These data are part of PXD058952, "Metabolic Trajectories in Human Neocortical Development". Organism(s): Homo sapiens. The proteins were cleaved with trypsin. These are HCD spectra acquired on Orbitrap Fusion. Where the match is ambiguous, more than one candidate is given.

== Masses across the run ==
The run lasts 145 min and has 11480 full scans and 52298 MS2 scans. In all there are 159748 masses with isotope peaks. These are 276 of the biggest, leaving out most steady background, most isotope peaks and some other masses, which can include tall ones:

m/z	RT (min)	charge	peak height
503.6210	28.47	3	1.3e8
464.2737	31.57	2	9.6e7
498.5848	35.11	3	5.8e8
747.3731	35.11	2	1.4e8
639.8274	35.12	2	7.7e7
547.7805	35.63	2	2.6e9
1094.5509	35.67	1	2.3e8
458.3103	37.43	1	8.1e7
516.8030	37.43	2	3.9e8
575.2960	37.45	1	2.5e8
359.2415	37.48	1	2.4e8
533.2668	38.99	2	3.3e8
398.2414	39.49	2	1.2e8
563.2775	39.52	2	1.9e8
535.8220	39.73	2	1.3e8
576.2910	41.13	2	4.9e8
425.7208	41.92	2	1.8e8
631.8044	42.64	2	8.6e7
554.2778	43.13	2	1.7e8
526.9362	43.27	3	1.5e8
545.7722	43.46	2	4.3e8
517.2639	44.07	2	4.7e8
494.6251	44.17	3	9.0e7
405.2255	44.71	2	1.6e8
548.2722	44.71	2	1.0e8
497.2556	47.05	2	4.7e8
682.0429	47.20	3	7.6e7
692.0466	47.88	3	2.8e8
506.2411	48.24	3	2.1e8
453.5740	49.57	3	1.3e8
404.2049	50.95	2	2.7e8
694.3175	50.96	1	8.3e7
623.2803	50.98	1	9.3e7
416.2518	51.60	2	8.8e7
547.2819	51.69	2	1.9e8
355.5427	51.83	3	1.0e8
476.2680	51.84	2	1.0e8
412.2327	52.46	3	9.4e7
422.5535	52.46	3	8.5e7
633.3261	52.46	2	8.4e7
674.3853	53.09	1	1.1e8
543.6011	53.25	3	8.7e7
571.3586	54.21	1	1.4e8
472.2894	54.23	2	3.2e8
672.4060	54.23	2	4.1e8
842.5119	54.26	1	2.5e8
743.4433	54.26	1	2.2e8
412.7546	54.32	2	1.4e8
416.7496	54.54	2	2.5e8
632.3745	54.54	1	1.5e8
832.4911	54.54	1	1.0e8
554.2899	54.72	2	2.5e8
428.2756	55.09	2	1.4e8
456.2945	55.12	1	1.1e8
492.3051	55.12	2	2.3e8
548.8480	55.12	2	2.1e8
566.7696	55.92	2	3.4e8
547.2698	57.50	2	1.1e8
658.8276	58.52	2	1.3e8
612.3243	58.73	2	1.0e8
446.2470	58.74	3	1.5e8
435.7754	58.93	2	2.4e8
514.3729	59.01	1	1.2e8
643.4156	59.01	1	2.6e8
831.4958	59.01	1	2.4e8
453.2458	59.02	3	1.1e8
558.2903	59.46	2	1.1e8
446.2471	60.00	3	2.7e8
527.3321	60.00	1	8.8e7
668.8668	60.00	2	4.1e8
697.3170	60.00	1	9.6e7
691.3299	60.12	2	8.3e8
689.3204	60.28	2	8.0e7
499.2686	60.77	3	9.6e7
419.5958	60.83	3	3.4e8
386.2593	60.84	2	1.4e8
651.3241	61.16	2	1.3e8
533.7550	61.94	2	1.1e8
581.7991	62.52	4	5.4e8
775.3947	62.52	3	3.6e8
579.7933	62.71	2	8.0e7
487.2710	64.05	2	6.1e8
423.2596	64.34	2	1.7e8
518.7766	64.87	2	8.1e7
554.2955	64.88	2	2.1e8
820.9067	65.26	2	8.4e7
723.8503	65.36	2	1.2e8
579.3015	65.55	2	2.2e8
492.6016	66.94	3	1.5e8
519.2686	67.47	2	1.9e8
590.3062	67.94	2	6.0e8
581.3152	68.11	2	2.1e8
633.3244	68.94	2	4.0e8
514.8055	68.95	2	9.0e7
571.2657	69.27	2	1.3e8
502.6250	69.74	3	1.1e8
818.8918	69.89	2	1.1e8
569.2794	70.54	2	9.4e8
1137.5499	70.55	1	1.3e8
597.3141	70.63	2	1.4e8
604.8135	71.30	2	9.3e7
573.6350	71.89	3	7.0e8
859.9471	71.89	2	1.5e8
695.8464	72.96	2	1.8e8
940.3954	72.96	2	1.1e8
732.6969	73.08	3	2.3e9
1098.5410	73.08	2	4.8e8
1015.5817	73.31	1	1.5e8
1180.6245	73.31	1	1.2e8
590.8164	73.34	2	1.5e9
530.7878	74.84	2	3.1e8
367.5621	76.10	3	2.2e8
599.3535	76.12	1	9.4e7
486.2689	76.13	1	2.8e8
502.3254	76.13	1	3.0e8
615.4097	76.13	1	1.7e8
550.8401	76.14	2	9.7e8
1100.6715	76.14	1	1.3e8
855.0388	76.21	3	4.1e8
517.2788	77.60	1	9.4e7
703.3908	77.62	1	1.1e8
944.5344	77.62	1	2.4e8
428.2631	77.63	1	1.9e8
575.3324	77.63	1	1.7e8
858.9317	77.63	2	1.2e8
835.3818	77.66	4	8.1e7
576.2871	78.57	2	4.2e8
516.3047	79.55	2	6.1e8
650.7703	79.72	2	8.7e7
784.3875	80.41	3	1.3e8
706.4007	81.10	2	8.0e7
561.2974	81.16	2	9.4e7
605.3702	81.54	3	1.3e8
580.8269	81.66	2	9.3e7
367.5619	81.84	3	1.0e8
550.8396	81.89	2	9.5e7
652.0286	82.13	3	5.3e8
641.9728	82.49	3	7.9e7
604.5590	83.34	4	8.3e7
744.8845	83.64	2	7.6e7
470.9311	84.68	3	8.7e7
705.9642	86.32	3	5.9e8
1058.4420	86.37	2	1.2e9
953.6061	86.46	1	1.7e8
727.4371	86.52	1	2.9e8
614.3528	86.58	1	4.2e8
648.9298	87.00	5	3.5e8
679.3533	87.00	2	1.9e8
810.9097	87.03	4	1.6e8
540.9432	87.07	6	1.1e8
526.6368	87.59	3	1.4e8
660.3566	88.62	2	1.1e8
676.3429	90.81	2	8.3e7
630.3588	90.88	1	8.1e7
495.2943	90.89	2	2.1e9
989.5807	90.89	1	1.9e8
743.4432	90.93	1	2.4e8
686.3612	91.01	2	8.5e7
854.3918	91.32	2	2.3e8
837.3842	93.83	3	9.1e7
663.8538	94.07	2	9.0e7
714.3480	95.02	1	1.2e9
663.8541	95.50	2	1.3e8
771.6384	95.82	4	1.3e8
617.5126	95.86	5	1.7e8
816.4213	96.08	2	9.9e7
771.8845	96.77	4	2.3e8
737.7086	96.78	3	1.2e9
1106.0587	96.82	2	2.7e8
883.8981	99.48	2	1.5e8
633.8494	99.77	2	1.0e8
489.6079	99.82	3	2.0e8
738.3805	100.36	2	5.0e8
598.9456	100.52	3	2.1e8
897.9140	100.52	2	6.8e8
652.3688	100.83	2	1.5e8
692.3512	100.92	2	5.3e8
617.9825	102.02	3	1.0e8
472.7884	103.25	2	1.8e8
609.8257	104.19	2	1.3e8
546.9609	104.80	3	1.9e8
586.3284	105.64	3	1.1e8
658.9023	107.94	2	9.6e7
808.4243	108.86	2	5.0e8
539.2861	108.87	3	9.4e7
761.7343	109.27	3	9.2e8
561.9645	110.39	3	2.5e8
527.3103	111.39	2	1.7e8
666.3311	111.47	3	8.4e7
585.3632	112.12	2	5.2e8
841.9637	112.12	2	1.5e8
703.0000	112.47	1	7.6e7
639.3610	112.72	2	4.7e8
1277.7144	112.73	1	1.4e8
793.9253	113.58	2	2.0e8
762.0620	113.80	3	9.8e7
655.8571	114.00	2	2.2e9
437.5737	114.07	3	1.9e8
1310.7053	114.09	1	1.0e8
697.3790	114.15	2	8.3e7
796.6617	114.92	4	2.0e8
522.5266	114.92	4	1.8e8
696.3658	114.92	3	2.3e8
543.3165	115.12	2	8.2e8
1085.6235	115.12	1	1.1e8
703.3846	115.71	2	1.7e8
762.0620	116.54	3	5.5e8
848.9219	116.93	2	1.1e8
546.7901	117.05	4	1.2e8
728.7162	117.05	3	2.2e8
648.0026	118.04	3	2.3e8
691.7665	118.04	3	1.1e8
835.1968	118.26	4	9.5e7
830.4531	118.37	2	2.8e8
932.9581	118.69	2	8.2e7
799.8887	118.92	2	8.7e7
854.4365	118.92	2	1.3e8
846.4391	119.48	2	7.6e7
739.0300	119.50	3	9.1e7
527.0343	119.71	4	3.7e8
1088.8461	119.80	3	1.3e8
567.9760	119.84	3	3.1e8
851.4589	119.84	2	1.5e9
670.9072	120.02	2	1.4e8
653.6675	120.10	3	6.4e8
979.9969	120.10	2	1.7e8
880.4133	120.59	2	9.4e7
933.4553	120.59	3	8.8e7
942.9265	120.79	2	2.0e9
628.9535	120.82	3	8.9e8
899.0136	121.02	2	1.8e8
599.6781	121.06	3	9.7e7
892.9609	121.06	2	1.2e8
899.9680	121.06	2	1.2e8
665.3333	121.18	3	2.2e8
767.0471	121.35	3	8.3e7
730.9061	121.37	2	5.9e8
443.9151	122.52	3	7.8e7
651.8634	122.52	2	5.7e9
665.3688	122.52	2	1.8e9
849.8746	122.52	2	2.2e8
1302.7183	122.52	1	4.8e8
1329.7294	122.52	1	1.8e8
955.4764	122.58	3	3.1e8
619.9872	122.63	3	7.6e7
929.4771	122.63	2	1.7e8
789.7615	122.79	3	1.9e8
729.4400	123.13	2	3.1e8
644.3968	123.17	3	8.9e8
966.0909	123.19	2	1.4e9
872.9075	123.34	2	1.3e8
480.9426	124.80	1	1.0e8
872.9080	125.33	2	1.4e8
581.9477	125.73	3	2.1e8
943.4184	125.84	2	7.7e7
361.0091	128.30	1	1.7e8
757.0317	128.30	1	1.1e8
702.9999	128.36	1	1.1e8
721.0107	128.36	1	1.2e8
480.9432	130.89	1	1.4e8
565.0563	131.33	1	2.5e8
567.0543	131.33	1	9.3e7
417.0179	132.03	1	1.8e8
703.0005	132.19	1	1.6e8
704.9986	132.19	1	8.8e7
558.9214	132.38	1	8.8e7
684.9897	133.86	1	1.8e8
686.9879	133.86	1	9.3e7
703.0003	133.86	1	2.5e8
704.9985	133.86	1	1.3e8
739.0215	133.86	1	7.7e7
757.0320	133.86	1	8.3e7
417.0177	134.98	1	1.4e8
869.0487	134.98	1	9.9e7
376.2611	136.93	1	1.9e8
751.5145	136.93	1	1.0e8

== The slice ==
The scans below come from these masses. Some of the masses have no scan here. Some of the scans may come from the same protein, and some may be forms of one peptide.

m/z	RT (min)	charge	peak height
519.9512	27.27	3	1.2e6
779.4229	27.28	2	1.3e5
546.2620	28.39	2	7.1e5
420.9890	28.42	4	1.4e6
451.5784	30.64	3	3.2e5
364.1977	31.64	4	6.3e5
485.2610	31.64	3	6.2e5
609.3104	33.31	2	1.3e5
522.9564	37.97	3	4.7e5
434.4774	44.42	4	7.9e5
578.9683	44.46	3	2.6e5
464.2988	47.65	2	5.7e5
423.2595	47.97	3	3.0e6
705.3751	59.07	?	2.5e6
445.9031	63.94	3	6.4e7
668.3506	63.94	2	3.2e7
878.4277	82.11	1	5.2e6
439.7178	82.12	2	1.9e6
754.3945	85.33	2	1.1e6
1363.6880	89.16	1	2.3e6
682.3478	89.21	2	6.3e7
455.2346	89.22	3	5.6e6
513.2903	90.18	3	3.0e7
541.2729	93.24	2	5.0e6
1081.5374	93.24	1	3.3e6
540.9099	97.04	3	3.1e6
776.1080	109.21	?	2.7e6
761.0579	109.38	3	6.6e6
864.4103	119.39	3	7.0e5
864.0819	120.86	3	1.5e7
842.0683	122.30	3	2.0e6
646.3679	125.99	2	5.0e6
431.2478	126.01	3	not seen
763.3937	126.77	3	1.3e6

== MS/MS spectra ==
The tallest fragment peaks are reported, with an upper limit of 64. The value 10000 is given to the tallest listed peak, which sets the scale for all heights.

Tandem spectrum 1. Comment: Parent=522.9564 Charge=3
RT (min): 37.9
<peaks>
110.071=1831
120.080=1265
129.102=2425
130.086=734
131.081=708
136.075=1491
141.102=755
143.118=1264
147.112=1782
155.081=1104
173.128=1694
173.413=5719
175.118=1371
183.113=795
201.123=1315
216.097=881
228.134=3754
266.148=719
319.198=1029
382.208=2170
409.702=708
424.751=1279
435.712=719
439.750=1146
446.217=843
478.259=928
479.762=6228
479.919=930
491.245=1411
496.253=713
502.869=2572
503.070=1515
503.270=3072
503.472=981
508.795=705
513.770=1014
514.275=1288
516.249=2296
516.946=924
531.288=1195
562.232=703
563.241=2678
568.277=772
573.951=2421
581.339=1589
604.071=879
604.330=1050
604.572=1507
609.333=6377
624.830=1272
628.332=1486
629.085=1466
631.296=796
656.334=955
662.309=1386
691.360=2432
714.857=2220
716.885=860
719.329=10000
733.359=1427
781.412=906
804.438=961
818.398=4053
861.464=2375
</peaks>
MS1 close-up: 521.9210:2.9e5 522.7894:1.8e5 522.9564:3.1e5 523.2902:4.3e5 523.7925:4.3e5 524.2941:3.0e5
Best candidate: IK[Methyl]SEHPGLSIGDTAK [highly likely]
From: High mobility group protein B2 (HMGB2, P26583)
Ions assigned: 110.07 [immonium H] | 129.10 [y1-H2O] | 130.09 [y1-NH3] | 147.11 [y1] | 201.12 [y2-NH3] | 319.20 [y3] | 382.21 [b7++] | 479.76 [y10++] | 491.25 [y5] | 496.25 [int(K[Methyl]SEH)] | 516.95 [prec-H2O+++] | 581.34 [a5] | 604.33 [y6] | 609.33 [b5] | 624.83 [b12++] | 656.33 [y13++] | 691.36 [y7] | 804.44 [y8] | 861.46 [y9]

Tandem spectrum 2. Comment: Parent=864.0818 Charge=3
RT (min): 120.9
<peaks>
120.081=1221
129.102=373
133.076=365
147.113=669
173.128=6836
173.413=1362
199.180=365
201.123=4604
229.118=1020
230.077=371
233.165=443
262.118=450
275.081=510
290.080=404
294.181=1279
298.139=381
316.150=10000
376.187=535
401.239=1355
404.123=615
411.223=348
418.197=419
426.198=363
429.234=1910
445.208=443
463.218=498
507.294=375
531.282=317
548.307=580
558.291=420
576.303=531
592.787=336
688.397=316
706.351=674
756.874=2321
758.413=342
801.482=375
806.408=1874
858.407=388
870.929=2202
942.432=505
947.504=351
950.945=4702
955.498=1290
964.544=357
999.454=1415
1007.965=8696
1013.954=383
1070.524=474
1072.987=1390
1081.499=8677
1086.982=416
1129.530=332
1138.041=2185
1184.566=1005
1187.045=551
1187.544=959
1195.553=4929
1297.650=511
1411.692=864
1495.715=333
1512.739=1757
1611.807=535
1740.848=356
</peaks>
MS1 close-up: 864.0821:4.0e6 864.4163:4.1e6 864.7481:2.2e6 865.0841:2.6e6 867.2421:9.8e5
Best candidate: SLDLFNC[Carbamidomethyl]EVTNLNDYRENVFK [almost certain]
From: Acidic leucine-rich nuclear phosphoprotein 32 family member A (ANP32A, P39687)
Ions assigned: 120.08 [immonium F] | 129.10 [y1-H2O] | 147.11 [y1] | 173.13 [a2] | 201.12 [b2] | 229.12 [int(LD)] | 230.08 [int(ND)] | 262.12 [int(FN)] | 275.08 [int(NC[Carbamidomethyl])] | 290.08 [int(C[Carbamidomethyl]E)] | 294.18 [y2] | 298.14 [b3-H2O] | 316.15 [b3] | 376.19 [int(DLF)] | 401.24 [a4] | 404.12 [int(NC[Carbamidomethyl]E)] | 411.22 [b4-H2O] | 429.23 [b4] | 507.29 [y4] | 548.31 [a5] | 558.29 [b5-H2O] | 576.30 [b5] | 592.79 [y9++] | 706.35 [y11++] | 756.87 [y12++] | 806.41 [y13++] | 858.41 [prec-NH3+++] | 870.93 [y14++] | 942.43 [y15-NH3++] | 950.95 [y15++] | 955.50 [y7] | 999.45 [y16-NH3++] | 1007.97 [y16++] | 1070.52 [y8] | 1072.99 [y17-NH3++] | 1081.50 [y17++] | 1129.53 [y18-NH3++] | 1138.04 [y18++] | 1184.57 [y9] | 1187.05 [y19-NH3++] | 1187.54 [y19-NH3++ isotope] | 1195.55 [y19++] | 1297.65 [y10] | 1411.69 [y11] | 1495.72 [y12-NH3] | 1512.74 [y12] | 1611.81 [y13] | 1740.85 [y14]

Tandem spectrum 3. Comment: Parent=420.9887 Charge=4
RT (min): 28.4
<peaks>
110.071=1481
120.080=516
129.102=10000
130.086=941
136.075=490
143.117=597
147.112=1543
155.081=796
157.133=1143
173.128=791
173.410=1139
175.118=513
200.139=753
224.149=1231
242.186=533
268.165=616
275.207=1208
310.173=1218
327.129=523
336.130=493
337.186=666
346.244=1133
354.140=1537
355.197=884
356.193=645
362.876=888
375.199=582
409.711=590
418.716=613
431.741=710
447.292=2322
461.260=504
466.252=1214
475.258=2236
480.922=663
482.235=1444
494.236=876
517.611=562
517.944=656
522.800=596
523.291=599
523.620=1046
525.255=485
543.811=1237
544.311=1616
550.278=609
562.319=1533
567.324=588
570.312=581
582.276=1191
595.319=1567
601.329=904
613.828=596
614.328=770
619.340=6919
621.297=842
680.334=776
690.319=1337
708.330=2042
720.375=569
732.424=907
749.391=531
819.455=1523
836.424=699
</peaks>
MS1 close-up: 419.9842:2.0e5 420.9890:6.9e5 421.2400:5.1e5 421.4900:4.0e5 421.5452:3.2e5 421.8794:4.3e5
Best candidate: IKSEHPGLSIGDTAKK [almost certain]
From: High mobility group protein B2 (HMGB2, P26583)
Ions assigned: 110.07 [immonium H] | 129.10 [y1-H2O] | 130.09 [y1-NH3] | 147.11 [y1] | 155.08 [int(PG)] | 200.14 [int(AK)] | 224.15 [y4++] | 242.19 [b2] | 268.17 [int(PGL)] | 275.21 [y2] | 310.17 [y6++] | 336.13 [int(SEH-H2O)] | 346.24 [y3] | 354.14 [int(SEH)] | 355.20 [int(PGLS)] | 362.88 [y11+++] | 375.20 [b7++] | 431.74 [b8++] | 447.29 [y4] | 466.25 [b9-H2O++] | 475.26 [b9++] | 482.24 [int(KSEH)] | 543.81 [y11++] | 544.31 [y5-H2O] | 562.32 [y5] | 567.32 [a5] | 595.32 [b5] | 601.33 [y6-H2O] | 619.34 [y6] | 720.38 [y14++] | 732.42 [y7] | 749.39 [b7] | 819.46 [y8]

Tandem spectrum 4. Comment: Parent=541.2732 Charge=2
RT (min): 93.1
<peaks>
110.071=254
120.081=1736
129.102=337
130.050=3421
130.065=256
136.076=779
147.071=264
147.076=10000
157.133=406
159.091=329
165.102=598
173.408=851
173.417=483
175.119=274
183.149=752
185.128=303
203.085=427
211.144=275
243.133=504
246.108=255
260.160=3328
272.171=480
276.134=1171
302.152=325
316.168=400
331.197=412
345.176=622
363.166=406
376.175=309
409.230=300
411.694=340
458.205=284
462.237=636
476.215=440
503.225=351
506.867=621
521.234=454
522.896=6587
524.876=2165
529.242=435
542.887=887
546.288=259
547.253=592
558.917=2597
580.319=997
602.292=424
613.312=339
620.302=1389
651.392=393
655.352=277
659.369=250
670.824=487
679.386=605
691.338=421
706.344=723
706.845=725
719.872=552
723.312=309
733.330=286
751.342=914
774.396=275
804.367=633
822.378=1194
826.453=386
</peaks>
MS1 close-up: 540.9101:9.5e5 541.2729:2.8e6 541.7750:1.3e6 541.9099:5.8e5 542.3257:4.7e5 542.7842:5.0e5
Best candidate: FQSSAVMALQ [almost certain]
From: Histone H3.1 (H3C1, P68431) (or a close relative)
Ions assigned: 120.08 [immonium F] | 130.05 [y1-NH3] | 147.08 [y1] | 157.13 [int(AL-CO)] | 185.13 [int(AL)] | 203.09 [int(MA)] | 243.13 [y2-NH3] | 246.11 [int(SSA)] | 260.16 [y2] | 276.13 [b2] | 302.15 [int(AVM)] | 316.17 [int(MAL)] | 331.20 [y3] | 345.18 [int(SSAV)] | 363.17 [b3] | 462.24 [y4] | 503.23 [b5-H2O] | 521.23 [b5] | 602.29 [b6-H2O] | 620.30 [b6] | 733.33 [b7-H2O] | 751.34 [b7] | 804.37 [b8-H2O] | 822.38 [b8]

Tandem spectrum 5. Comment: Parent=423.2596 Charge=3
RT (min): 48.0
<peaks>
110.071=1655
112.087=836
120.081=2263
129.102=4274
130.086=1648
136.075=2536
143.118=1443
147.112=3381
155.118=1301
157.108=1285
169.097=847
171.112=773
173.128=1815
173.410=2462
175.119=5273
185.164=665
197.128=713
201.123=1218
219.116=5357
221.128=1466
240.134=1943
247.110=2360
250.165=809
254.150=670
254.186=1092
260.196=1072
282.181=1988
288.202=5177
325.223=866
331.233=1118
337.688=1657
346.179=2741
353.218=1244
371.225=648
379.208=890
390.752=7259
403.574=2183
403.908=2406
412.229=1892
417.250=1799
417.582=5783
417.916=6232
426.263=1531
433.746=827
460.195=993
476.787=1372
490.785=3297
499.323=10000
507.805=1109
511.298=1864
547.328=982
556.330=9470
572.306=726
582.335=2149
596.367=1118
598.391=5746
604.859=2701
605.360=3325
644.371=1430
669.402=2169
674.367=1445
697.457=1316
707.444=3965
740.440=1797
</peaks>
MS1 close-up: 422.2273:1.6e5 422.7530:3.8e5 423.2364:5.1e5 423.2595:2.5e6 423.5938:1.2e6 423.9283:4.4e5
Best candidate: RPGTVALREIR [almost certain]
From: Histone H3.1 (H3C1, P68431) (or a close relative)
Ions assigned: 112.09 [immonium R-NH3] | 157.11 [y1-H2O] | 175.12 [y1] | 288.20 [y2] | 371.23 [y10+++] | 412.23 [b4] | 417.58 [prec-NH3+++] | 417.92 [prec-NH3+++ isotope] | 426.26 [b8++] | 490.79 [b9++] | 507.81 [y9++] | 511.30 [b5] | 547.33 [b10++] | 556.33 [y10++] | 582.34 [b6] | 669.40 [y5-NH3] | 740.44 [y6-NH3]

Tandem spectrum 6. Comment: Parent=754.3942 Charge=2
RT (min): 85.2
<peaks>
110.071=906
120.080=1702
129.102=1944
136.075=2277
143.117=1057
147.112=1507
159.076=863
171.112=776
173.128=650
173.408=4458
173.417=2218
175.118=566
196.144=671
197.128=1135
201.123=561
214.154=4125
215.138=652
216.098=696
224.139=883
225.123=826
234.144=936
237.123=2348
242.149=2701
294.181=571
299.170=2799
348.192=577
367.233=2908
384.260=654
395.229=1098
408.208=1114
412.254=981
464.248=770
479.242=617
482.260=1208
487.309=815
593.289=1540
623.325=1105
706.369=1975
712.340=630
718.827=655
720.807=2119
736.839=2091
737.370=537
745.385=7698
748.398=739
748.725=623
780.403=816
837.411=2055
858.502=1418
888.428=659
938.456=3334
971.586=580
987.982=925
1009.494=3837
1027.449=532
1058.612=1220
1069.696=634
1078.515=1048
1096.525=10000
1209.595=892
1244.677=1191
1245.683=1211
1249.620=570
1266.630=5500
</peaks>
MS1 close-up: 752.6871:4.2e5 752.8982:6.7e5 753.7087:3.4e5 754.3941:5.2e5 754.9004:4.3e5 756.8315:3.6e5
Best candidate: QLGISATMLNASSSK [almost certain]
From: ATP-dependent DNA helicase Q1 (RECQL, P46063)
Ions assigned: 129.10 [y1-H2O] | 143.12 [int(LG-CO)] | 147.11 [y1] | 159.08 [int(SA)] | 171.11 [int(LG)] | 173.13 [int(IS-CO)] | 201.12 [int(IS)] | 214.15 [a2] | 224.14 [b2-H2O] | 225.12 [b2-NH3] | 234.14 [y2] | 242.15 [b2] | 299.17 [b3] | 384.26 [a4] | 395.23 [b4-NH3] | 408.21 [y4] | 412.25 [b4] | 479.24 [y5] | 482.26 [b5-NH3] | 593.29 [y6] | 706.37 [y7] | 745.39 [prec-H2O++] | 837.41 [y8] | 938.46 [y9] | 1009.49 [y10] | 1078.52 [y11-H2O] | 1096.53 [y11] | 1266.63 [y13]

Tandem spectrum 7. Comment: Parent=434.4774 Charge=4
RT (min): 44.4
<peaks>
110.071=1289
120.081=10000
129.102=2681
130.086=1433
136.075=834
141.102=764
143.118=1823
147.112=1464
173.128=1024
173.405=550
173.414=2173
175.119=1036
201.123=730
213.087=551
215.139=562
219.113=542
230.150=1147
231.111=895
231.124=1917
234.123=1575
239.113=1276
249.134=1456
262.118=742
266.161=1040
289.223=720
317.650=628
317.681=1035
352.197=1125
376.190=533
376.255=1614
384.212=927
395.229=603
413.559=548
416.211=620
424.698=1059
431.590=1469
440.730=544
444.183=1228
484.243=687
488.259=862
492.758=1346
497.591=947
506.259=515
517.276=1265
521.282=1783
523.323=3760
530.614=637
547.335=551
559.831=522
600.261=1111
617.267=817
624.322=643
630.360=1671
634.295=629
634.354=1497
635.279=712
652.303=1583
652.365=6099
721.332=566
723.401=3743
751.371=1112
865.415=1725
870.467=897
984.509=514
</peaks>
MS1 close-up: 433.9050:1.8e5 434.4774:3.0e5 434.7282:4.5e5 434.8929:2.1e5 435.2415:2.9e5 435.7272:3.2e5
Best candidate: KHPDSSVNFAEFSK[Methyl]K [highly likely]
From: High mobility group protein B2 (HMGB2, P26583)
Ions assigned: 110.07 [immonium H] | 120.08 [immonium F] | 129.10 [y1-H2O] | 130.09 [y1-NH3] | 147.11 [y1] | 213.09 [int(PD)] | 219.11 [int(FA)] | 230.15 [int(SK[Methyl])] | 231.11 [b4-NH3++] | 234.12 [int(NF-CO)] | 249.13 [b2-NH3] | 262.12 [int(NF)] | 266.16 [b2] | 289.22 [y2] | 317.65 [b6-H2O++] | 317.68 [y5-H2O++] | 376.19 [b7++] | 376.26 [y3] | 424.70 [b8-NH3++] | 484.24 [y8-NH3++] | 492.76 [y8++] | 506.26 [int(EFSK[Methyl])] | 523.32 [y4] | 600.26 [int(PDSSVN)] | 634.30 [b6-H2O] | 634.35 [y5-H2O] | 635.28 [b6-NH3] | 652.30 [b6] | 652.37 [y5] | 723.40 [y6] | 751.37 [b7] | 865.42 [b8] | 870.47 [y7] | 984.51 [y8]

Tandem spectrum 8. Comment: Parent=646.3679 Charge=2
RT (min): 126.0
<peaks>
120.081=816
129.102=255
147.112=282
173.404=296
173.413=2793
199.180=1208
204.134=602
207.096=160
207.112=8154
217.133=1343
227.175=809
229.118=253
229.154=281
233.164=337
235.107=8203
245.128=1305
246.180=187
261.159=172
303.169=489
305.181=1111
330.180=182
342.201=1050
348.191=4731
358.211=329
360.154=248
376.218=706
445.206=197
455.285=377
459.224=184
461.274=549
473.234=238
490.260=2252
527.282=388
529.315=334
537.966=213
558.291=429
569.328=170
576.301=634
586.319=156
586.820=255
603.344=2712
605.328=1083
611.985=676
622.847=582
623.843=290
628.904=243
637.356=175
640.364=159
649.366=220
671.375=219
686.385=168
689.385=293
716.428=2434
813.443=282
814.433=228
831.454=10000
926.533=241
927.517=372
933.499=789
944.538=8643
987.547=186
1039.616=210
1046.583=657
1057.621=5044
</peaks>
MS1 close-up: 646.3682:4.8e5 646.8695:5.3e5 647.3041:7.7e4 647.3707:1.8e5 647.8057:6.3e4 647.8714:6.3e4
Best candidate: SFLLDLLNATGK [almost certain]
From: ATP-dependent RNA helicase DDX3X (DDX3X, O00571)
Ions assigned: 120.08 [immonium F] | 129.10 [y1-H2O] | 147.11 [y1] | 199.18 [int(LL-CO)] | 204.13 [y2] | 207.11 [a2] | 227.18 [int(LL)] | 229.12 [int(LD)] | 233.16 [int(FL-CO)] | 235.11 [b2] | 261.16 [int(FL)] | 305.18 [y3] | 330.18 [b3-H2O] | 342.20 [int(LLD)] | 348.19 [b3] | 358.21 [y4-H2O] | 376.22 [y4] | 455.29 [int(LLDL)] | 461.27 [b4] | 473.23 [y5-NH3] | 490.26 [y5] | 529.32 [y10++] | 558.29 [b5-H2O] | 576.30 [b5] | 586.32 [y6-NH3] | 603.34 [y6] | 637.36 [prec-H2O++] | 671.38 [b6-H2O] | 689.39 [b6] | 716.43 [y7] | 813.44 [y8-H2O] | 814.43 [y8-NH3] | 831.45 [y8] | 926.53 [y9-H2O] | 927.52 [y9-NH3] | 944.54 [y9] | 987.55 [b9] | 1039.62 [y10-H2O] | 1057.62 [y10]

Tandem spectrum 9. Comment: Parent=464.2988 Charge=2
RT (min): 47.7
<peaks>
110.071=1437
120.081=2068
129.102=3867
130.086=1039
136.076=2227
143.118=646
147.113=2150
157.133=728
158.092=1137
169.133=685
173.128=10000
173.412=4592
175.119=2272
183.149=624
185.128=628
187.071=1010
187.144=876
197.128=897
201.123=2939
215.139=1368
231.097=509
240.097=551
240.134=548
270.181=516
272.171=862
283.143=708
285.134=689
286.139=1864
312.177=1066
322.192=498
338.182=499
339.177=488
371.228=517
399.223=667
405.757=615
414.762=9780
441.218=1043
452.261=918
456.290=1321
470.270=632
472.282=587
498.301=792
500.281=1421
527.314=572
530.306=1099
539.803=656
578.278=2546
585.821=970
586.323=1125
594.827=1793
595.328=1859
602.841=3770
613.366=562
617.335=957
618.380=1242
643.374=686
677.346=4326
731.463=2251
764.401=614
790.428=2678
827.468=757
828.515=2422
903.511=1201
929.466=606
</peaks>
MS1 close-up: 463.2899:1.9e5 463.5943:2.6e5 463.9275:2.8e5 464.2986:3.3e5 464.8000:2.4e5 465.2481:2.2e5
Best candidate: VTGLTVPLK [almost certain]
From: Tetratricopeptide repeat protein 16 (TTC16, Q8NEE8)
Ions assigned: 129.10 [y1-H2O] | 130.09 [y1-NH3] | 147.11 [y1] | 173.13 [a2] | 201.12 [b2] | 240.13 [b3-H2O] | 270.18 [y5-H2O++] | 371.23 [b4] | 405.76 [y8-H2O++] | 414.76 [y8++] | 828.52 [y8]

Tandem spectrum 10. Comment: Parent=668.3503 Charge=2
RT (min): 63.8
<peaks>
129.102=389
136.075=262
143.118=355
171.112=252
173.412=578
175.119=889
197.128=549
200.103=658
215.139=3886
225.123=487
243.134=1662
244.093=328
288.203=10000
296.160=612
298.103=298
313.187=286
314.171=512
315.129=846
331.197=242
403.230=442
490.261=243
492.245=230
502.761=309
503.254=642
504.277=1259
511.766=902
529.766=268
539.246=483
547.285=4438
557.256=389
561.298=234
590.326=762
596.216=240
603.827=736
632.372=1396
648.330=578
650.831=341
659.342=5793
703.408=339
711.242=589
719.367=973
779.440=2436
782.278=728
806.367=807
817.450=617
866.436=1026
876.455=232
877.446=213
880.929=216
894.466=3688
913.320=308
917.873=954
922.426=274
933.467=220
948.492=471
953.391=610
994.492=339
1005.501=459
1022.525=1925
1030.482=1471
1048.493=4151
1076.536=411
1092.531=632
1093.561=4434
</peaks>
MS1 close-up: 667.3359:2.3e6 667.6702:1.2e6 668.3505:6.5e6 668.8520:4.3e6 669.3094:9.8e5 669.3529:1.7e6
Best candidate: EIAQDFKTDLR [almost certain]
From: Histone H3.1 (H3C1, P68431) (or a close relative)
Ions assigned: 175.12 [y1] | 200.10 [int(AQ)] | 215.14 [a2] | 225.12 [b2-H2O] | 243.13 [b2] | 244.09 [int(QD)] | 288.20 [y2] | 296.16 [b3-H2O] | 313.19 [int(IAQ)] | 314.17 [b3] | 315.13 [int(AQD)] | 403.23 [y3] | 492.25 [int(DFKT)] | 502.76 [y8-H2O++] | 503.25 [y8-NH3++] | 504.28 [y4] | 511.77 [y8++] | 539.25 [b5-H2O] | 547.29 [y9++] | 557.26 [b5] | 603.83 [y10++] | 632.37 [y5] | 659.34 [prec-H2O++] | 779.44 [y6] | 876.46 [y7-H2O] | 877.45 [y7-NH3] | 894.47 [y7] | 933.47 [b8] | 1005.50 [y8-NH3] | 1022.53 [y8] | 1030.48 [b9-H2O] | 1048.49 [b9] | 1076.54 [y9-NH3] | 1093.56 [y9]

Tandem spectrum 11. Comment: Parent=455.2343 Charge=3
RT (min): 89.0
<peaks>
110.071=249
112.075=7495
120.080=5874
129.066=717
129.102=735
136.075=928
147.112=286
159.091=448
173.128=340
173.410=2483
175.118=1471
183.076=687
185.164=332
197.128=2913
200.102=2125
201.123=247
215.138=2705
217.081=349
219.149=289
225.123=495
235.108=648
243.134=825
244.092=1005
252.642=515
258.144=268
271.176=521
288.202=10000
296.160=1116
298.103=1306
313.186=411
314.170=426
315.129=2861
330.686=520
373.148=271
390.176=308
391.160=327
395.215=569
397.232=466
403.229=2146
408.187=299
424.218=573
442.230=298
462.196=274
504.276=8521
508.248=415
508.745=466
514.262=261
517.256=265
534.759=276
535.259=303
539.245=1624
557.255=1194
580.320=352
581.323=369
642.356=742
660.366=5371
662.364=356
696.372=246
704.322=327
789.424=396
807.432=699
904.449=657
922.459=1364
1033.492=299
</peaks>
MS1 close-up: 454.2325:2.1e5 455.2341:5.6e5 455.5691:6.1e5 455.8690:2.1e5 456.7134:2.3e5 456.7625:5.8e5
Compared with scan 10, the neutral mass is about 28.00 Da heavier. Shared peaks include that scan's b2, b3, b5, y1, y2, y3 and y4. Shifted by that mass: that scan's y5 to 660.37, y6 to 807.43, y7 to 922.46.
Best candidate: EIAQDFK[Formyl]TDLR [highly likely]
From: Histone H3.1 (H3C1, P68431) (or a close relative)
Ions assigned: 120.08 [immonium F] | 175.12 [y1] | 200.10 [int(AQ)] | 215.14 [a2] | 217.08 [int(TD)] | 225.12 [b2-H2O] | 243.13 [b2] | 244.09 [int(QD)] | 252.64 [y4++] | 258.14 [int(K[Formyl]T)] | 271.18 [y2-NH3] | 288.20 [y2] | 296.16 [b3-H2O] | 313.19 [int(IAQ)] | 314.17 [b3] | 315.13 [int(AQD)] | 330.69 [y5++] | 391.16 [int(QDF)] | 395.22 [y6-H2O++] | 403.23 [y3] | 424.22 [b4-H2O] | 442.23 [b4] | 462.20 [int(AQDF)] | 504.28 [y4] | 539.25 [b5-H2O] | 557.26 [b5] | 642.36 [y5-H2O] | 660.37 [y5] | 704.32 [b6] | 789.42 [y6-H2O] | 807.43 [y6] | 904.45 [y7-H2O] | 922.46 [y7] | 1033.49 [y8-NH3]

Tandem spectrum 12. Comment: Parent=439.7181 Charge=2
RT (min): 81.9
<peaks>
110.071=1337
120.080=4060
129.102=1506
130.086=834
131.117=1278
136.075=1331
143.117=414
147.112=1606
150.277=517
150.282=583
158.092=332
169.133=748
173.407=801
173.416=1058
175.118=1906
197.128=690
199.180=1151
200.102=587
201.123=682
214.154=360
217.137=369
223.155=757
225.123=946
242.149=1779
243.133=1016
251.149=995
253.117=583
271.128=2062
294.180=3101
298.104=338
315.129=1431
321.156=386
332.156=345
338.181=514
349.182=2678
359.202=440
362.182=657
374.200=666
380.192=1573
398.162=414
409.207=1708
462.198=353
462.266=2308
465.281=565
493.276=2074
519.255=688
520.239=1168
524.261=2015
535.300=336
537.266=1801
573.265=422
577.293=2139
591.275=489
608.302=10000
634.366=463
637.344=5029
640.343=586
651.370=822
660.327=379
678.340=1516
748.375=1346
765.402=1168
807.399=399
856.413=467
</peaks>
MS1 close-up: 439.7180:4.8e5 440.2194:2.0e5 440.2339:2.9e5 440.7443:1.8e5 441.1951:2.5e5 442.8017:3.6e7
Best candidate: [Formyl]-EIAQDFK [highly likely]
From: Histone H3.1 (H3C1, P68431) (or a close relative)
Ions assigned: 120.08 [immonium F] | 129.10 [y1-H2O] | 130.09 [y1-NH3] | 147.11 [y1] | 243.13 [a2] | 253.12 [b2-H2O] | 271.13 [b2] | 294.18 [y2] | 315.13 [int(AQD)] | 409.21 [y3] | 462.20 [int(AQDF)] | 519.26 [y4-H2O] | 520.24 [y4-NH3] | 537.27 [y4] | 591.28 [y5-NH3] | 608.30 [y5]

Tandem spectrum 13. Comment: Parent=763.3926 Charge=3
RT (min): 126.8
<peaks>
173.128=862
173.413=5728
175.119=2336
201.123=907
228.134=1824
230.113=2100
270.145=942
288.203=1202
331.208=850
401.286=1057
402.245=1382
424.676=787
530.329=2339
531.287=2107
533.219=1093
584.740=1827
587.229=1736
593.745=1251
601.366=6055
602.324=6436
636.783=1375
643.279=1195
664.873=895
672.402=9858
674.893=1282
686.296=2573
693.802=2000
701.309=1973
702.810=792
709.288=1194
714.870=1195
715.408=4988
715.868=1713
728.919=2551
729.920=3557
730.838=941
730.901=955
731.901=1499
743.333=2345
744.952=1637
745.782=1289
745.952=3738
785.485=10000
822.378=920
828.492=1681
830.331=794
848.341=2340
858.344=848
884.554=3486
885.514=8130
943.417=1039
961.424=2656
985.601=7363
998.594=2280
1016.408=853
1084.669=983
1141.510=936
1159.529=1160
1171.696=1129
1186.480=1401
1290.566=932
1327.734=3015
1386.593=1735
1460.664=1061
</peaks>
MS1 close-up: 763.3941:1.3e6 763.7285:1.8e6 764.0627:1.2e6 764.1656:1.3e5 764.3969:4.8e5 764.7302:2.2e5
Best candidate: TQTSDPAM[Oxidation]LPTMIGLLAEAGVR [more likely than not]
From: D-3-phosphoglycerate dehydrogenase (PHGDH, O43175), if the peptide is right
Ions assigned: 175.12 [y1] | 228.13 [int(AGV)] | 230.11 [b2] | 331.21 [y3] | 402.25 [y4] | 531.29 [y5] | 533.22 [b5] | 602.32 [y6] | 701.31 [b7] | 715.41 [y7] | 828.49 [y8] | 830.33 [b8-H2O] | 848.34 [b8] | 885.51 [y9] | 943.42 [b9-H2O] | 961.42 [b9] | 998.59 [y10] | 1141.51 [b11-H2O] | 1159.53 [b11] | 1290.57 [b12] | 1327.73 [y13] | 1460.66 [b14]

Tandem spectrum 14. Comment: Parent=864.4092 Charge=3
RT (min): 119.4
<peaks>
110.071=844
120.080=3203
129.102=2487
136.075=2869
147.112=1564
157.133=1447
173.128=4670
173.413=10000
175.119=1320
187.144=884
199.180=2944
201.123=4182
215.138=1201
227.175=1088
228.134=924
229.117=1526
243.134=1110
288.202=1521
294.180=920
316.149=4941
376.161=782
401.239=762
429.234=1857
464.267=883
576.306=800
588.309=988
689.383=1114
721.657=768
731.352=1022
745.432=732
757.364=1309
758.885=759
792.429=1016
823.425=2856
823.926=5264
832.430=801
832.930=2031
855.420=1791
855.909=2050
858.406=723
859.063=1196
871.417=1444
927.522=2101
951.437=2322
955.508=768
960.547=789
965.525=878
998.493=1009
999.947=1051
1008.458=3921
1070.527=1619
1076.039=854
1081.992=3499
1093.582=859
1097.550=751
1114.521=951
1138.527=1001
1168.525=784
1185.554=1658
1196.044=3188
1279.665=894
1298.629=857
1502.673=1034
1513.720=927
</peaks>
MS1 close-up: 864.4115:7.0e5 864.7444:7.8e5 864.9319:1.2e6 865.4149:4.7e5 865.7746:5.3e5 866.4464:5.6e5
Compared with scan 2, the neutral mass is about 0.98 Da heavier. Recurring here: that scan's b2, b3, b4, b5, y1, y2, y7 and y8. Moved by the same mass, divided by the ion's charge: scan 2's y9 to 1185.55, y10 to 1298.63, y12 to 1513.72, y12++ to 757.36, y14++ to 871.42.
Best candidate: SLDLFNC[Carbamidomethyl]EVTNLN[Deamidated]DYRENVFK [almost certain]
From: Acidic leucine-rich nuclear phosphoprotein 32 family member A (ANP32A, P39687)
Ions assigned: 120.08 [immonium F] | 129.10 [y1-H2O] | 136.08 [immonium Y] | 147.11 [y1] | 173.13 [a2] | 201.12 [b2] | 228.13 [int(NL)] | 229.12 [int(LD)] | 294.18 [y2] | 316.15 [b3] | 401.24 [a4] | 429.23 [b4] | 576.31 [b5] | 757.36 [y12++] | 792.43 [y6] | 858.41 [prec-H2O+++] | 871.42 [y14++] | 951.44 [y15++] | 955.51 [y7] | 999.95 [y16-NH3++] | 1008.46 [y16++] | 1070.53 [y8] | 1081.99 [y17++] | 1138.53 [y18++] | 1168.53 [y9-NH3] | 1185.55 [y9] | 1196.04 [y19++] | 1298.63 [y10] | 1513.72 [y12]

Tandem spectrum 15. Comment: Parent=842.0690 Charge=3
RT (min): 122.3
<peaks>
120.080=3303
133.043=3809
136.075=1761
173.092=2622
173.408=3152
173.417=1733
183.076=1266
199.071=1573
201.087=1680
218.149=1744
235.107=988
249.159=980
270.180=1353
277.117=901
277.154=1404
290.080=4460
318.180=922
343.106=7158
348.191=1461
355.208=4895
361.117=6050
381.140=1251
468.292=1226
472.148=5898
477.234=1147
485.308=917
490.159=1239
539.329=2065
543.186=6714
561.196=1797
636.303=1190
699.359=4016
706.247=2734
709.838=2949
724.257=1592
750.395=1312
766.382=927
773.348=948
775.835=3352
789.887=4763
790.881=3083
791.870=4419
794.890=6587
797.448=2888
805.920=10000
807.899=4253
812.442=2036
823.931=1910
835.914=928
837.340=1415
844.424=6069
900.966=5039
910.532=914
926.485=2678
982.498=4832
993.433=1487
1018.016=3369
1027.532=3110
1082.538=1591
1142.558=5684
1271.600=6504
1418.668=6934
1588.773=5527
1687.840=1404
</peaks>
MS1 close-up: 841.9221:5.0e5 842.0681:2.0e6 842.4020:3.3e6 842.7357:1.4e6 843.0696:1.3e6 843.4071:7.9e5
Best candidate: EAC[Carbamidomethyl]EAYLVGLFEDTNLC[Carbamidomethyl]AIHAK [almost certain]
From: Histone H3.1 (H3C1, P68431)
Ions assigned: 120.08 [immonium F] | 133.04 [immonium C(cam)] | 136.08 [immonium Y] | 173.09 [a2] | 183.08 [b2-H2O] | 201.09 [b2] | 218.15 [y2] | 235.11 [int(AY)] | 249.16 [int(YL-CO)] | 270.18 [int(LVG)] | 277.12 [int(FE)] | 277.15 [int(YL)] | 290.08 [int(C[Carbamidomethyl]E)] | 318.18 [int(GLF)] | 343.11 [b3-H2O] | 348.19 [int(AYL)] | 355.21 [y3] | 361.12 [b3] | 468.29 [y4] | 472.15 [b4-H2O] | 477.23 [int(EAYL)] | 490.16 [b4] | 539.33 [y5] | 543.19 [b5-H2O] | 561.20 [b5] | 636.30 [y11++] | 699.36 [y6] | 706.25 [b6-H2O] | 709.84 [y12++] | 724.26 [b6] | 766.38 [y13++] | 794.89 [y14++] | 812.44 [y7] | 835.91 [y15-NH3++] | 837.34 [b7] | 844.42 [y15++] | 900.97 [y16++] | 926.49 [y8] | 982.50 [y17++] | 993.43 [b9] | 1018.02 [y18++] | 1027.53 [y9] | 1082.54 [y19++] | 1142.56 [y10] | 1271.60 [y11] | 1418.67 [y12] | 1588.77 [y14] | 1687.84 [y15]

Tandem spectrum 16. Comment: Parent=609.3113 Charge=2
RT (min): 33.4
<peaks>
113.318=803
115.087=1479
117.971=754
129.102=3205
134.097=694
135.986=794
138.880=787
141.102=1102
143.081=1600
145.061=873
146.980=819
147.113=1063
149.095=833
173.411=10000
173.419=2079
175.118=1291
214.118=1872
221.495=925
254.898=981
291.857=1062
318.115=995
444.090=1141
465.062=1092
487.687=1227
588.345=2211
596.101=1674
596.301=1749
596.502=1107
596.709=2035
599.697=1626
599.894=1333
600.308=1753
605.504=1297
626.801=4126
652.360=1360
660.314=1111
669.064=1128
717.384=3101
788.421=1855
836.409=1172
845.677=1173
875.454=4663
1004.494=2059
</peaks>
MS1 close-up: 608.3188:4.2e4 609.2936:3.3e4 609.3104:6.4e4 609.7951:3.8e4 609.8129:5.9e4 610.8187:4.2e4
Best candidate: AAAESAEAQTIR [almost certain]
From: TOX high mobility group box family member 3 (TOX3, O15405)
Ions assigned: 115.09 [a2] | 143.08 [b2] | 175.12 [y1] | 214.12 [b3] | 588.35 [y5] | 600.31 [prec-H2O++] | 717.38 [y6] | 788.42 [y7] | 875.45 [y8] | 1004.49 [y9]

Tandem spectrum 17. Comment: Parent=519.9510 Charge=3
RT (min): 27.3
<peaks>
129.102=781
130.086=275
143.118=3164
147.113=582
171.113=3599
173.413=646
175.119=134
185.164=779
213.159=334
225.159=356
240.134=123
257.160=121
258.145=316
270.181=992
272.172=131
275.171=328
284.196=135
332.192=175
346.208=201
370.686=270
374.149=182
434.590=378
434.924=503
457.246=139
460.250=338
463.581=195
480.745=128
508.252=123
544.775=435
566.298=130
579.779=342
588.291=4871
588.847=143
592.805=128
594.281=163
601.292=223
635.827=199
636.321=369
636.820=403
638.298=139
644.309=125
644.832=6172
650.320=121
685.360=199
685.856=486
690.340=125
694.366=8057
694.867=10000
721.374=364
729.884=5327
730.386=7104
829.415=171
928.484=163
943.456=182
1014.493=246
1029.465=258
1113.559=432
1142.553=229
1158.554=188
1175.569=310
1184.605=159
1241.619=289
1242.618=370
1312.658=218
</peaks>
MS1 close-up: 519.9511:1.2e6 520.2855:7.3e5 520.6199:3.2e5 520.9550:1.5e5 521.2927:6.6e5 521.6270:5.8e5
Best candidate: VAVLSQNRTENAQK [almost certain]
From: Acetyl-CoA acetyltransferase, cytosolic (ACAT2, Q9BWD1)
Ions assigned: 129.10 [y1-H2O] | 130.09 [y1-NH3] | 143.12 [a2] | 147.11 [y1] | 171.11 [b2] | 185.16 [int(VL-CO)] | 213.16 [int(VL)] | 257.16 [y2-H2O] | 258.15 [y2-NH3] | 270.18 [b3] | 275.17 [y2] | 284.20 [int(AVL)] | 346.21 [y3] | 460.25 [y4] | 480.75 [y8++] | 544.78 [y9++] | 579.78 [y10-NH3++] | 588.29 [y10++] | 635.83 [y11-H2O++] | 636.32 [y11-NH3++] | 636.82 [y11-NH3++ isotope] | 644.83 [y11++] | 685.36 [y12-H2O++] | 685.86 [y12-NH3++] | 690.34 [y6] | 694.37 [y12++] | 694.87 [y12++ isotope] | 721.37 [y13-NH3++] | 729.88 [y13++] | 730.39 [y13++ isotope] | 829.42 [y7-NH3] | 943.46 [y8-NH3] | 1158.55 [y10-NH3] | 1175.57 [y10]

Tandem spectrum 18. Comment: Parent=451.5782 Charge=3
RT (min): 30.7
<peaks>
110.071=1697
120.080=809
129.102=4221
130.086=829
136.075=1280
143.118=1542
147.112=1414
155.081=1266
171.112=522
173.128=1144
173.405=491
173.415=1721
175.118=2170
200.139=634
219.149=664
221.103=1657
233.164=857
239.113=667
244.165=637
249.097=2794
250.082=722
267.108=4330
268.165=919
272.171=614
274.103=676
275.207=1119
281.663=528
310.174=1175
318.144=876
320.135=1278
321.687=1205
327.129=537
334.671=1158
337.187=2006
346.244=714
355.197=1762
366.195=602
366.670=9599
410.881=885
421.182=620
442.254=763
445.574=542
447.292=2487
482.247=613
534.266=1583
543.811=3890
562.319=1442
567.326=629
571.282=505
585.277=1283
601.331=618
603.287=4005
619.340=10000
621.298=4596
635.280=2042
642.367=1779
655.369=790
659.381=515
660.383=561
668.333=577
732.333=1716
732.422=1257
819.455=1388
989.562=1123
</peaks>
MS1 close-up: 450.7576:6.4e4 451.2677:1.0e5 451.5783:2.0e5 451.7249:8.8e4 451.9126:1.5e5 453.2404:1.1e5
Compared with scan 3, the neutral mass is about 328.21 Da lighter. Shared peaks include that scan's y3, y4, y5, y6, y6++, y7, y8 and y11++. Shifted by that mass: scan 3's b5 to 267.11 (b2 here), b7 to 421.18 (b4 here).
Best candidate: EHPGLSIGDTAKK [almost certain]
From: High mobility group protein B2 (HMGB2, P26583)
Ions assigned: 110.07 [immonium H] | 129.10 [y1-H2O] | 130.09 [y1-NH3] | 143.12 [int(GL-CO)] | 147.11 [y1] | 155.08 [int(PG)] | 171.11 [int(GL)] | 200.14 [int(AK)] | 239.11 [a2] | 249.10 [b2-H2O] | 267.11 [b2] | 268.17 [int(PGL)] | 274.10 [int(GDT)] | 275.21 [y2] | 281.66 [y5++] | 310.17 [y6++] | 346.24 [y3] | 355.20 [int(PGLS)] | 421.18 [b4] | 445.57 [prec-H2O+++] | 447.29 [y4] | 534.27 [b5] | 543.81 [y11++] | 562.32 [y5] | 601.33 [y6-H2O] | 603.29 [b6-H2O] | 619.34 [y6] | 621.30 [b6] | 732.42 [y7] | 819.46 [y8] | 989.56 [y10]

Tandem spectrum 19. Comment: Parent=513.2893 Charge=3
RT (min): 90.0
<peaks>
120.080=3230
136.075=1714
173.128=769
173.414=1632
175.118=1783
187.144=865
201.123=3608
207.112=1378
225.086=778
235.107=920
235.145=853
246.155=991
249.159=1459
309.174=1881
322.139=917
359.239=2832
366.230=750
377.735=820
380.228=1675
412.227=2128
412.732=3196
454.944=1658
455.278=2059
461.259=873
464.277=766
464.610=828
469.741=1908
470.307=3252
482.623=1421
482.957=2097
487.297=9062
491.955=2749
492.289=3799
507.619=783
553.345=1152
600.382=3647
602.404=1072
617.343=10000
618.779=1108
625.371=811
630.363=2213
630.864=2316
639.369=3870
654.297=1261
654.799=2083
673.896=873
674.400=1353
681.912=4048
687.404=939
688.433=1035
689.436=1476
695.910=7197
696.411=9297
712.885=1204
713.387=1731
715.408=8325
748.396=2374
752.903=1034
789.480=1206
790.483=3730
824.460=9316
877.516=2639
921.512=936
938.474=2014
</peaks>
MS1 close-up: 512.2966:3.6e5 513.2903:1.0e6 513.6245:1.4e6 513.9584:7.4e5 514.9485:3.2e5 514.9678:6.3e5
Best candidate: unidentified

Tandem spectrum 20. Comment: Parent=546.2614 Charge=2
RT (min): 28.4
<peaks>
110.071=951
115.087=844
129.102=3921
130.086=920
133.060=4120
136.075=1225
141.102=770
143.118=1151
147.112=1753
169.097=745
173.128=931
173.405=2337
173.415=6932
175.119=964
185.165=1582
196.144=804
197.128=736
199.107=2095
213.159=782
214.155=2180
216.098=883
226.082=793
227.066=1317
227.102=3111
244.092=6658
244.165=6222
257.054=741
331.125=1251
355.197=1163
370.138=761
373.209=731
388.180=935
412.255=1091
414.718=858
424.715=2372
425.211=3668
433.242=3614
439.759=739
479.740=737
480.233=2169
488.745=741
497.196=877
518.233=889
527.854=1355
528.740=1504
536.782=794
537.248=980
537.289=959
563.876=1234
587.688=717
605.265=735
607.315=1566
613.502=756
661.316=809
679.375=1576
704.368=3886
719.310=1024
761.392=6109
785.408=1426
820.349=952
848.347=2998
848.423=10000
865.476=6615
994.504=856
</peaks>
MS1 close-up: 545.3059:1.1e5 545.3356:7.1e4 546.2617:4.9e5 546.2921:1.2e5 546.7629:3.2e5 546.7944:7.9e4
Best candidate: DQSGPPHEPK [almost certain]
From: Double-stranded RNA-specific adenosine deaminase (ADAR, P55265)
Ions assigned: 110.07 [immonium H] | 129.10 [y1-H2O] | 130.09 [y1-NH3] | 147.11 [y1] | 199.11 [int(EP-CO)] | 216.10 [a2] | 226.08 [b2-H2O] | 227.07 [b2-NH3] | 227.10 [int(EP)] | 244.09 [b2] | 244.17 [y2] | 331.13 [b3] | 355.20 [y3-H2O] | 370.14 [b4-H2O] | 373.21 [y3] | 424.72 [y8++] | 479.74 [y9-H2O++] | 480.23 [y9-NH3++] | 488.75 [y9++] | 537.25 [prec-H2O++] | 607.32 [y5] | 704.37 [y6] | 719.31 [b7] | 761.39 [y7] | 848.35 [b8] | 848.42 [y8]

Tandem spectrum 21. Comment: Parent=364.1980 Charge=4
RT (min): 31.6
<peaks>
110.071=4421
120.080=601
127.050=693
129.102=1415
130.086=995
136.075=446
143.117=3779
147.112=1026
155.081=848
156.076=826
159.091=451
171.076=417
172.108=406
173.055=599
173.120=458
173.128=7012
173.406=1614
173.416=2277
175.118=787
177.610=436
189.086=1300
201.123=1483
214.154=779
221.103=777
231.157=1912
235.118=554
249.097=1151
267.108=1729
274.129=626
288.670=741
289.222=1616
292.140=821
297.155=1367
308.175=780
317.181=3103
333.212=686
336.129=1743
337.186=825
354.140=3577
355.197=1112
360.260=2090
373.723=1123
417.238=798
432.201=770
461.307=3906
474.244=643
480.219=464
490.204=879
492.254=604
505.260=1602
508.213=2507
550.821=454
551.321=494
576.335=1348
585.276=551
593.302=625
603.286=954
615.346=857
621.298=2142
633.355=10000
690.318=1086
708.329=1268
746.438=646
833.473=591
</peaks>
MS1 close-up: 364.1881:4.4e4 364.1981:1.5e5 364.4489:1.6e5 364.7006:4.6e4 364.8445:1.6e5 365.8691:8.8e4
Best candidate: SEHPGLSIGDTAK[Methyl]K [highly likely]
From: High mobility group protein B2 (HMGB2, P26583)
Ions assigned: 110.07 [immonium H] | 129.10 [y1-H2O] | 130.09 [y1-NH3] | 147.11 [y1] | 155.08 [int(PG)] | 173.06 [int(GD)] | 173.13 [int(LS-CO)] | 189.09 [a2] | 201.12 [int(LS)] | 214.15 [int(AK[Methyl])] | 231.16 [y4++] | 235.12 [int(HP)] | 249.10 [int(EH-H2O)] | 267.11 [int(EH)] | 288.67 [y5++] | 289.22 [y2] | 292.14 [int(HPG)] | 308.18 [y6-H2O++] | 317.18 [y6++] | 336.13 [b3-H2O] | 354.14 [b3] | 355.20 [int(PGLS)] | 360.26 [y3] | 373.72 [y7++] | 417.24 [y8++] | 461.31 [y4] | 480.22 [a5] | 490.20 [b5-H2O] | 508.21 [b5] | 550.82 [y11++] | 551.32 [y11++ isotope] | 576.34 [y5] | 593.30 [a6] | 603.29 [b6-H2O] | 615.35 [y6-H2O] | 621.30 [b6] | 633.36 [y6] | 690.32 [b7-H2O] | 708.33 [b7] | 746.44 [y7] | 833.47 [y8]

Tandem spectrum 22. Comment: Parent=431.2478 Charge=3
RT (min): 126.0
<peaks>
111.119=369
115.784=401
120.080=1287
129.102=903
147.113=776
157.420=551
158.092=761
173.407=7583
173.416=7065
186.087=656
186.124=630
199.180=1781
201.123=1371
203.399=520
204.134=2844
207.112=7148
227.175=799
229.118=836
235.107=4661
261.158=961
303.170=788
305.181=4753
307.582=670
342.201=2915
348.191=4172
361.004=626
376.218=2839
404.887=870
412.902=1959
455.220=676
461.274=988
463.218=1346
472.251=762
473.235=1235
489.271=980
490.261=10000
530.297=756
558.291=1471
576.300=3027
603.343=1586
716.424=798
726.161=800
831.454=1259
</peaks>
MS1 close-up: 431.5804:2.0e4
Same neutral mass as scan 8, at another charge and at about the same time. The peaks in common include that scan's y1, y2, y3, y4, y5, y6, y7 and y8.
Best candidate: SFLLDLLNATGK [almost certain]
From: ATP-dependent RNA helicase DDX3X (DDX3X, O00571)
Ions assigned: 120.08 [immonium F] | 129.10 [y1-H2O] | 147.11 [y1] | 158.09 [int(NA-CO)] | 186.09 [int(NA)] | 186.12 [y2-H2O] | 199.18 [int(LL-CO)] | 201.12 [int(LD-CO)] | 204.13 [y2] | 207.11 [a2] | 227.18 [int(LL)] | 229.12 [int(LD)] | 235.11 [b2] | 261.16 [int(FL)] | 305.18 [y3] | 342.20 [int(LLD)] | 348.19 [b3] | 376.22 [y4] | 461.27 [b4] | 472.25 [y5-H2O] | 473.24 [y5-NH3] | 489.27 [int(FLLD)] | 490.26 [y5] | 558.29 [b5-H2O] | 576.30 [b5] | 603.34 [y6] | 716.42 [y7] | 831.45 [y8]

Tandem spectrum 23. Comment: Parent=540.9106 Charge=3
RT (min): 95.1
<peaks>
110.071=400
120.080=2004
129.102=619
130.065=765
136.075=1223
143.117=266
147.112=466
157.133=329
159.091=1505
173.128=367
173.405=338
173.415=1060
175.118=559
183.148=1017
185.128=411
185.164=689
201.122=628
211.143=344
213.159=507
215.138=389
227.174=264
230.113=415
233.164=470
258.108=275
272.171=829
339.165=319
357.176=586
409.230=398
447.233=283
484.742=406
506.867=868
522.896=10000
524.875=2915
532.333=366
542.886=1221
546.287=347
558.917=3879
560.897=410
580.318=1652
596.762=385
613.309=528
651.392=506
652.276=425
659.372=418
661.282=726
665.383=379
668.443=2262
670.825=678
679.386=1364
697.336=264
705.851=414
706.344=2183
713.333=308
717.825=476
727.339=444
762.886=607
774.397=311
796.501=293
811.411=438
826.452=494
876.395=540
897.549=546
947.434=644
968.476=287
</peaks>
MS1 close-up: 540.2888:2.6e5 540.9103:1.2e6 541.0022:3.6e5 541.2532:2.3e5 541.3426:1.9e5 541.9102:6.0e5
Best candidate: WLENMAYEHHYK [highly likely]
From: ATP-dependent RNA helicase DDX3X (DDX3X, O00571) (or a close relative)
Ions assigned: 110.07 [immonium H] | 129.10 [y1-H2O] | 136.08 [immonium Y] | 147.11 [y1] | 159.09 [immonium W] | 447.23 [y3] | 596.76 [y9++] | 652.28 [y10-H2O++] | 661.28 [y10++] | 713.33 [y5] | 717.83 [y11++] | 876.40 [y6] | 947.43 [y7]

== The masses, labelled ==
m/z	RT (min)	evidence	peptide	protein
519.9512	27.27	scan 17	VAVLSQNRTENAQK	ACAT2
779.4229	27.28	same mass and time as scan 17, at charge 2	VAVLSQNRTENAQK	ACAT2
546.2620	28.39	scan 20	DQSGPPHEPK	ADAR
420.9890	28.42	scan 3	IKSEHPGLSIGDTAKK	HMGB2
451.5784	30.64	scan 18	EHPGLSIGDTAKK	HMGB2
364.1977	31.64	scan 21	SEHPGLSIGDTAK[Methyl]K	HMGB2
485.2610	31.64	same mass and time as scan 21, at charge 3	SEHPGLSIGDTAK[Methyl]K	HMGB2
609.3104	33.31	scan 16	AAAESAEAQTIR	TOX3
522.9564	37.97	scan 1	IK[Methyl]SEHPGLSIGDTAK	HMGB2
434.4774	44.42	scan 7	KHPDSSVNFAEFSK[Methyl]K	HMGB2
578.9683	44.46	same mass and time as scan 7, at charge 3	KHPDSSVNFAEFSK[Methyl]K	HMGB2
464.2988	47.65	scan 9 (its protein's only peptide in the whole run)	VTGLTVPLK	TTC16 (rests on one peptide)
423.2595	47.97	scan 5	RPGTVALREIR	H3C1 (or a close relative)
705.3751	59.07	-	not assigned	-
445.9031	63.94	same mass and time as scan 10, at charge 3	EIAQDFKTDLR	H3C1 (or a close relative)
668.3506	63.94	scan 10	EIAQDFKTDLR	H3C1 (or a close relative)
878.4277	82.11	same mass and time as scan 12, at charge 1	[Formyl]-EIAQDFK	H3C1 (or a close relative)
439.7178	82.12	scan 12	[Formyl]-EIAQDFK	H3C1 (or a close relative)
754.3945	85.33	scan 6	QLGISATMLNASSSK	RECQL
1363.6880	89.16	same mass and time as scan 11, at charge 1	EIAQDFK[Formyl]TDLR	H3C1 (or a close relative)
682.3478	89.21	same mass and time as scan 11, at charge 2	EIAQDFK[Formyl]TDLR	H3C1 (or a close relative)
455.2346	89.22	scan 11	EIAQDFK[Formyl]TDLR	H3C1 (or a close relative)
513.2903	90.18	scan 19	not assigned	-
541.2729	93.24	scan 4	FQSSAVMALQ	H3C1 (or a close relative)
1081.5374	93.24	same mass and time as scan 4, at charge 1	FQSSAVMALQ	H3C1 (or a close relative)
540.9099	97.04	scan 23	WLENMAYEHHYK	DDX3X (or a close relative)
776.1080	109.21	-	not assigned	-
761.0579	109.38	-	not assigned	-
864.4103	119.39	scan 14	SLDLFNC[Carbamidomethyl]EVTNLN[Deamidated]DYRENVFK	ANP32A
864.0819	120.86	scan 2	SLDLFNC[Carbamidomethyl]EVTNLNDYRENVFK	ANP32A
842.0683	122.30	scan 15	EAC[Carbamidomethyl]EAYLVGLFEDTNLC[Carbamidomethyl]AIHAK	H3C1
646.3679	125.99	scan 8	SFLLDLLNATGK	DDX3X
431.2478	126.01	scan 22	SFLLDLLNATGK	DDX3X
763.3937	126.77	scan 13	TQTSDPAM[Oxidation]LPTMIGLLAEAGVR (uncertain)	PHGDH, if the peptide is right

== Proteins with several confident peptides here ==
- Scans 1, 3, 7, 18 and 21: 5 peptides of High mobility group protein B2 (HMGB2, P26583). These scans cover residues 30-44 and 113-128 of its 209 residues.
- Scans 4, 5, 10, 11, 12 and 15: 5 peptides of Histone H3.1 (H3C1, P68431). These scans cover residues 43-53 and 74-116 of its 136 residues. 4 of the peptides could also come from a close relative.
- Scans 8, 22 and 23: 2 peptides of ATP-dependent RNA helicase DDX3X (DDX3X, O00571). These scans cover residues 429-440 and 570-581 of its 662 residues. 1 of the peptides could also come from a close relative.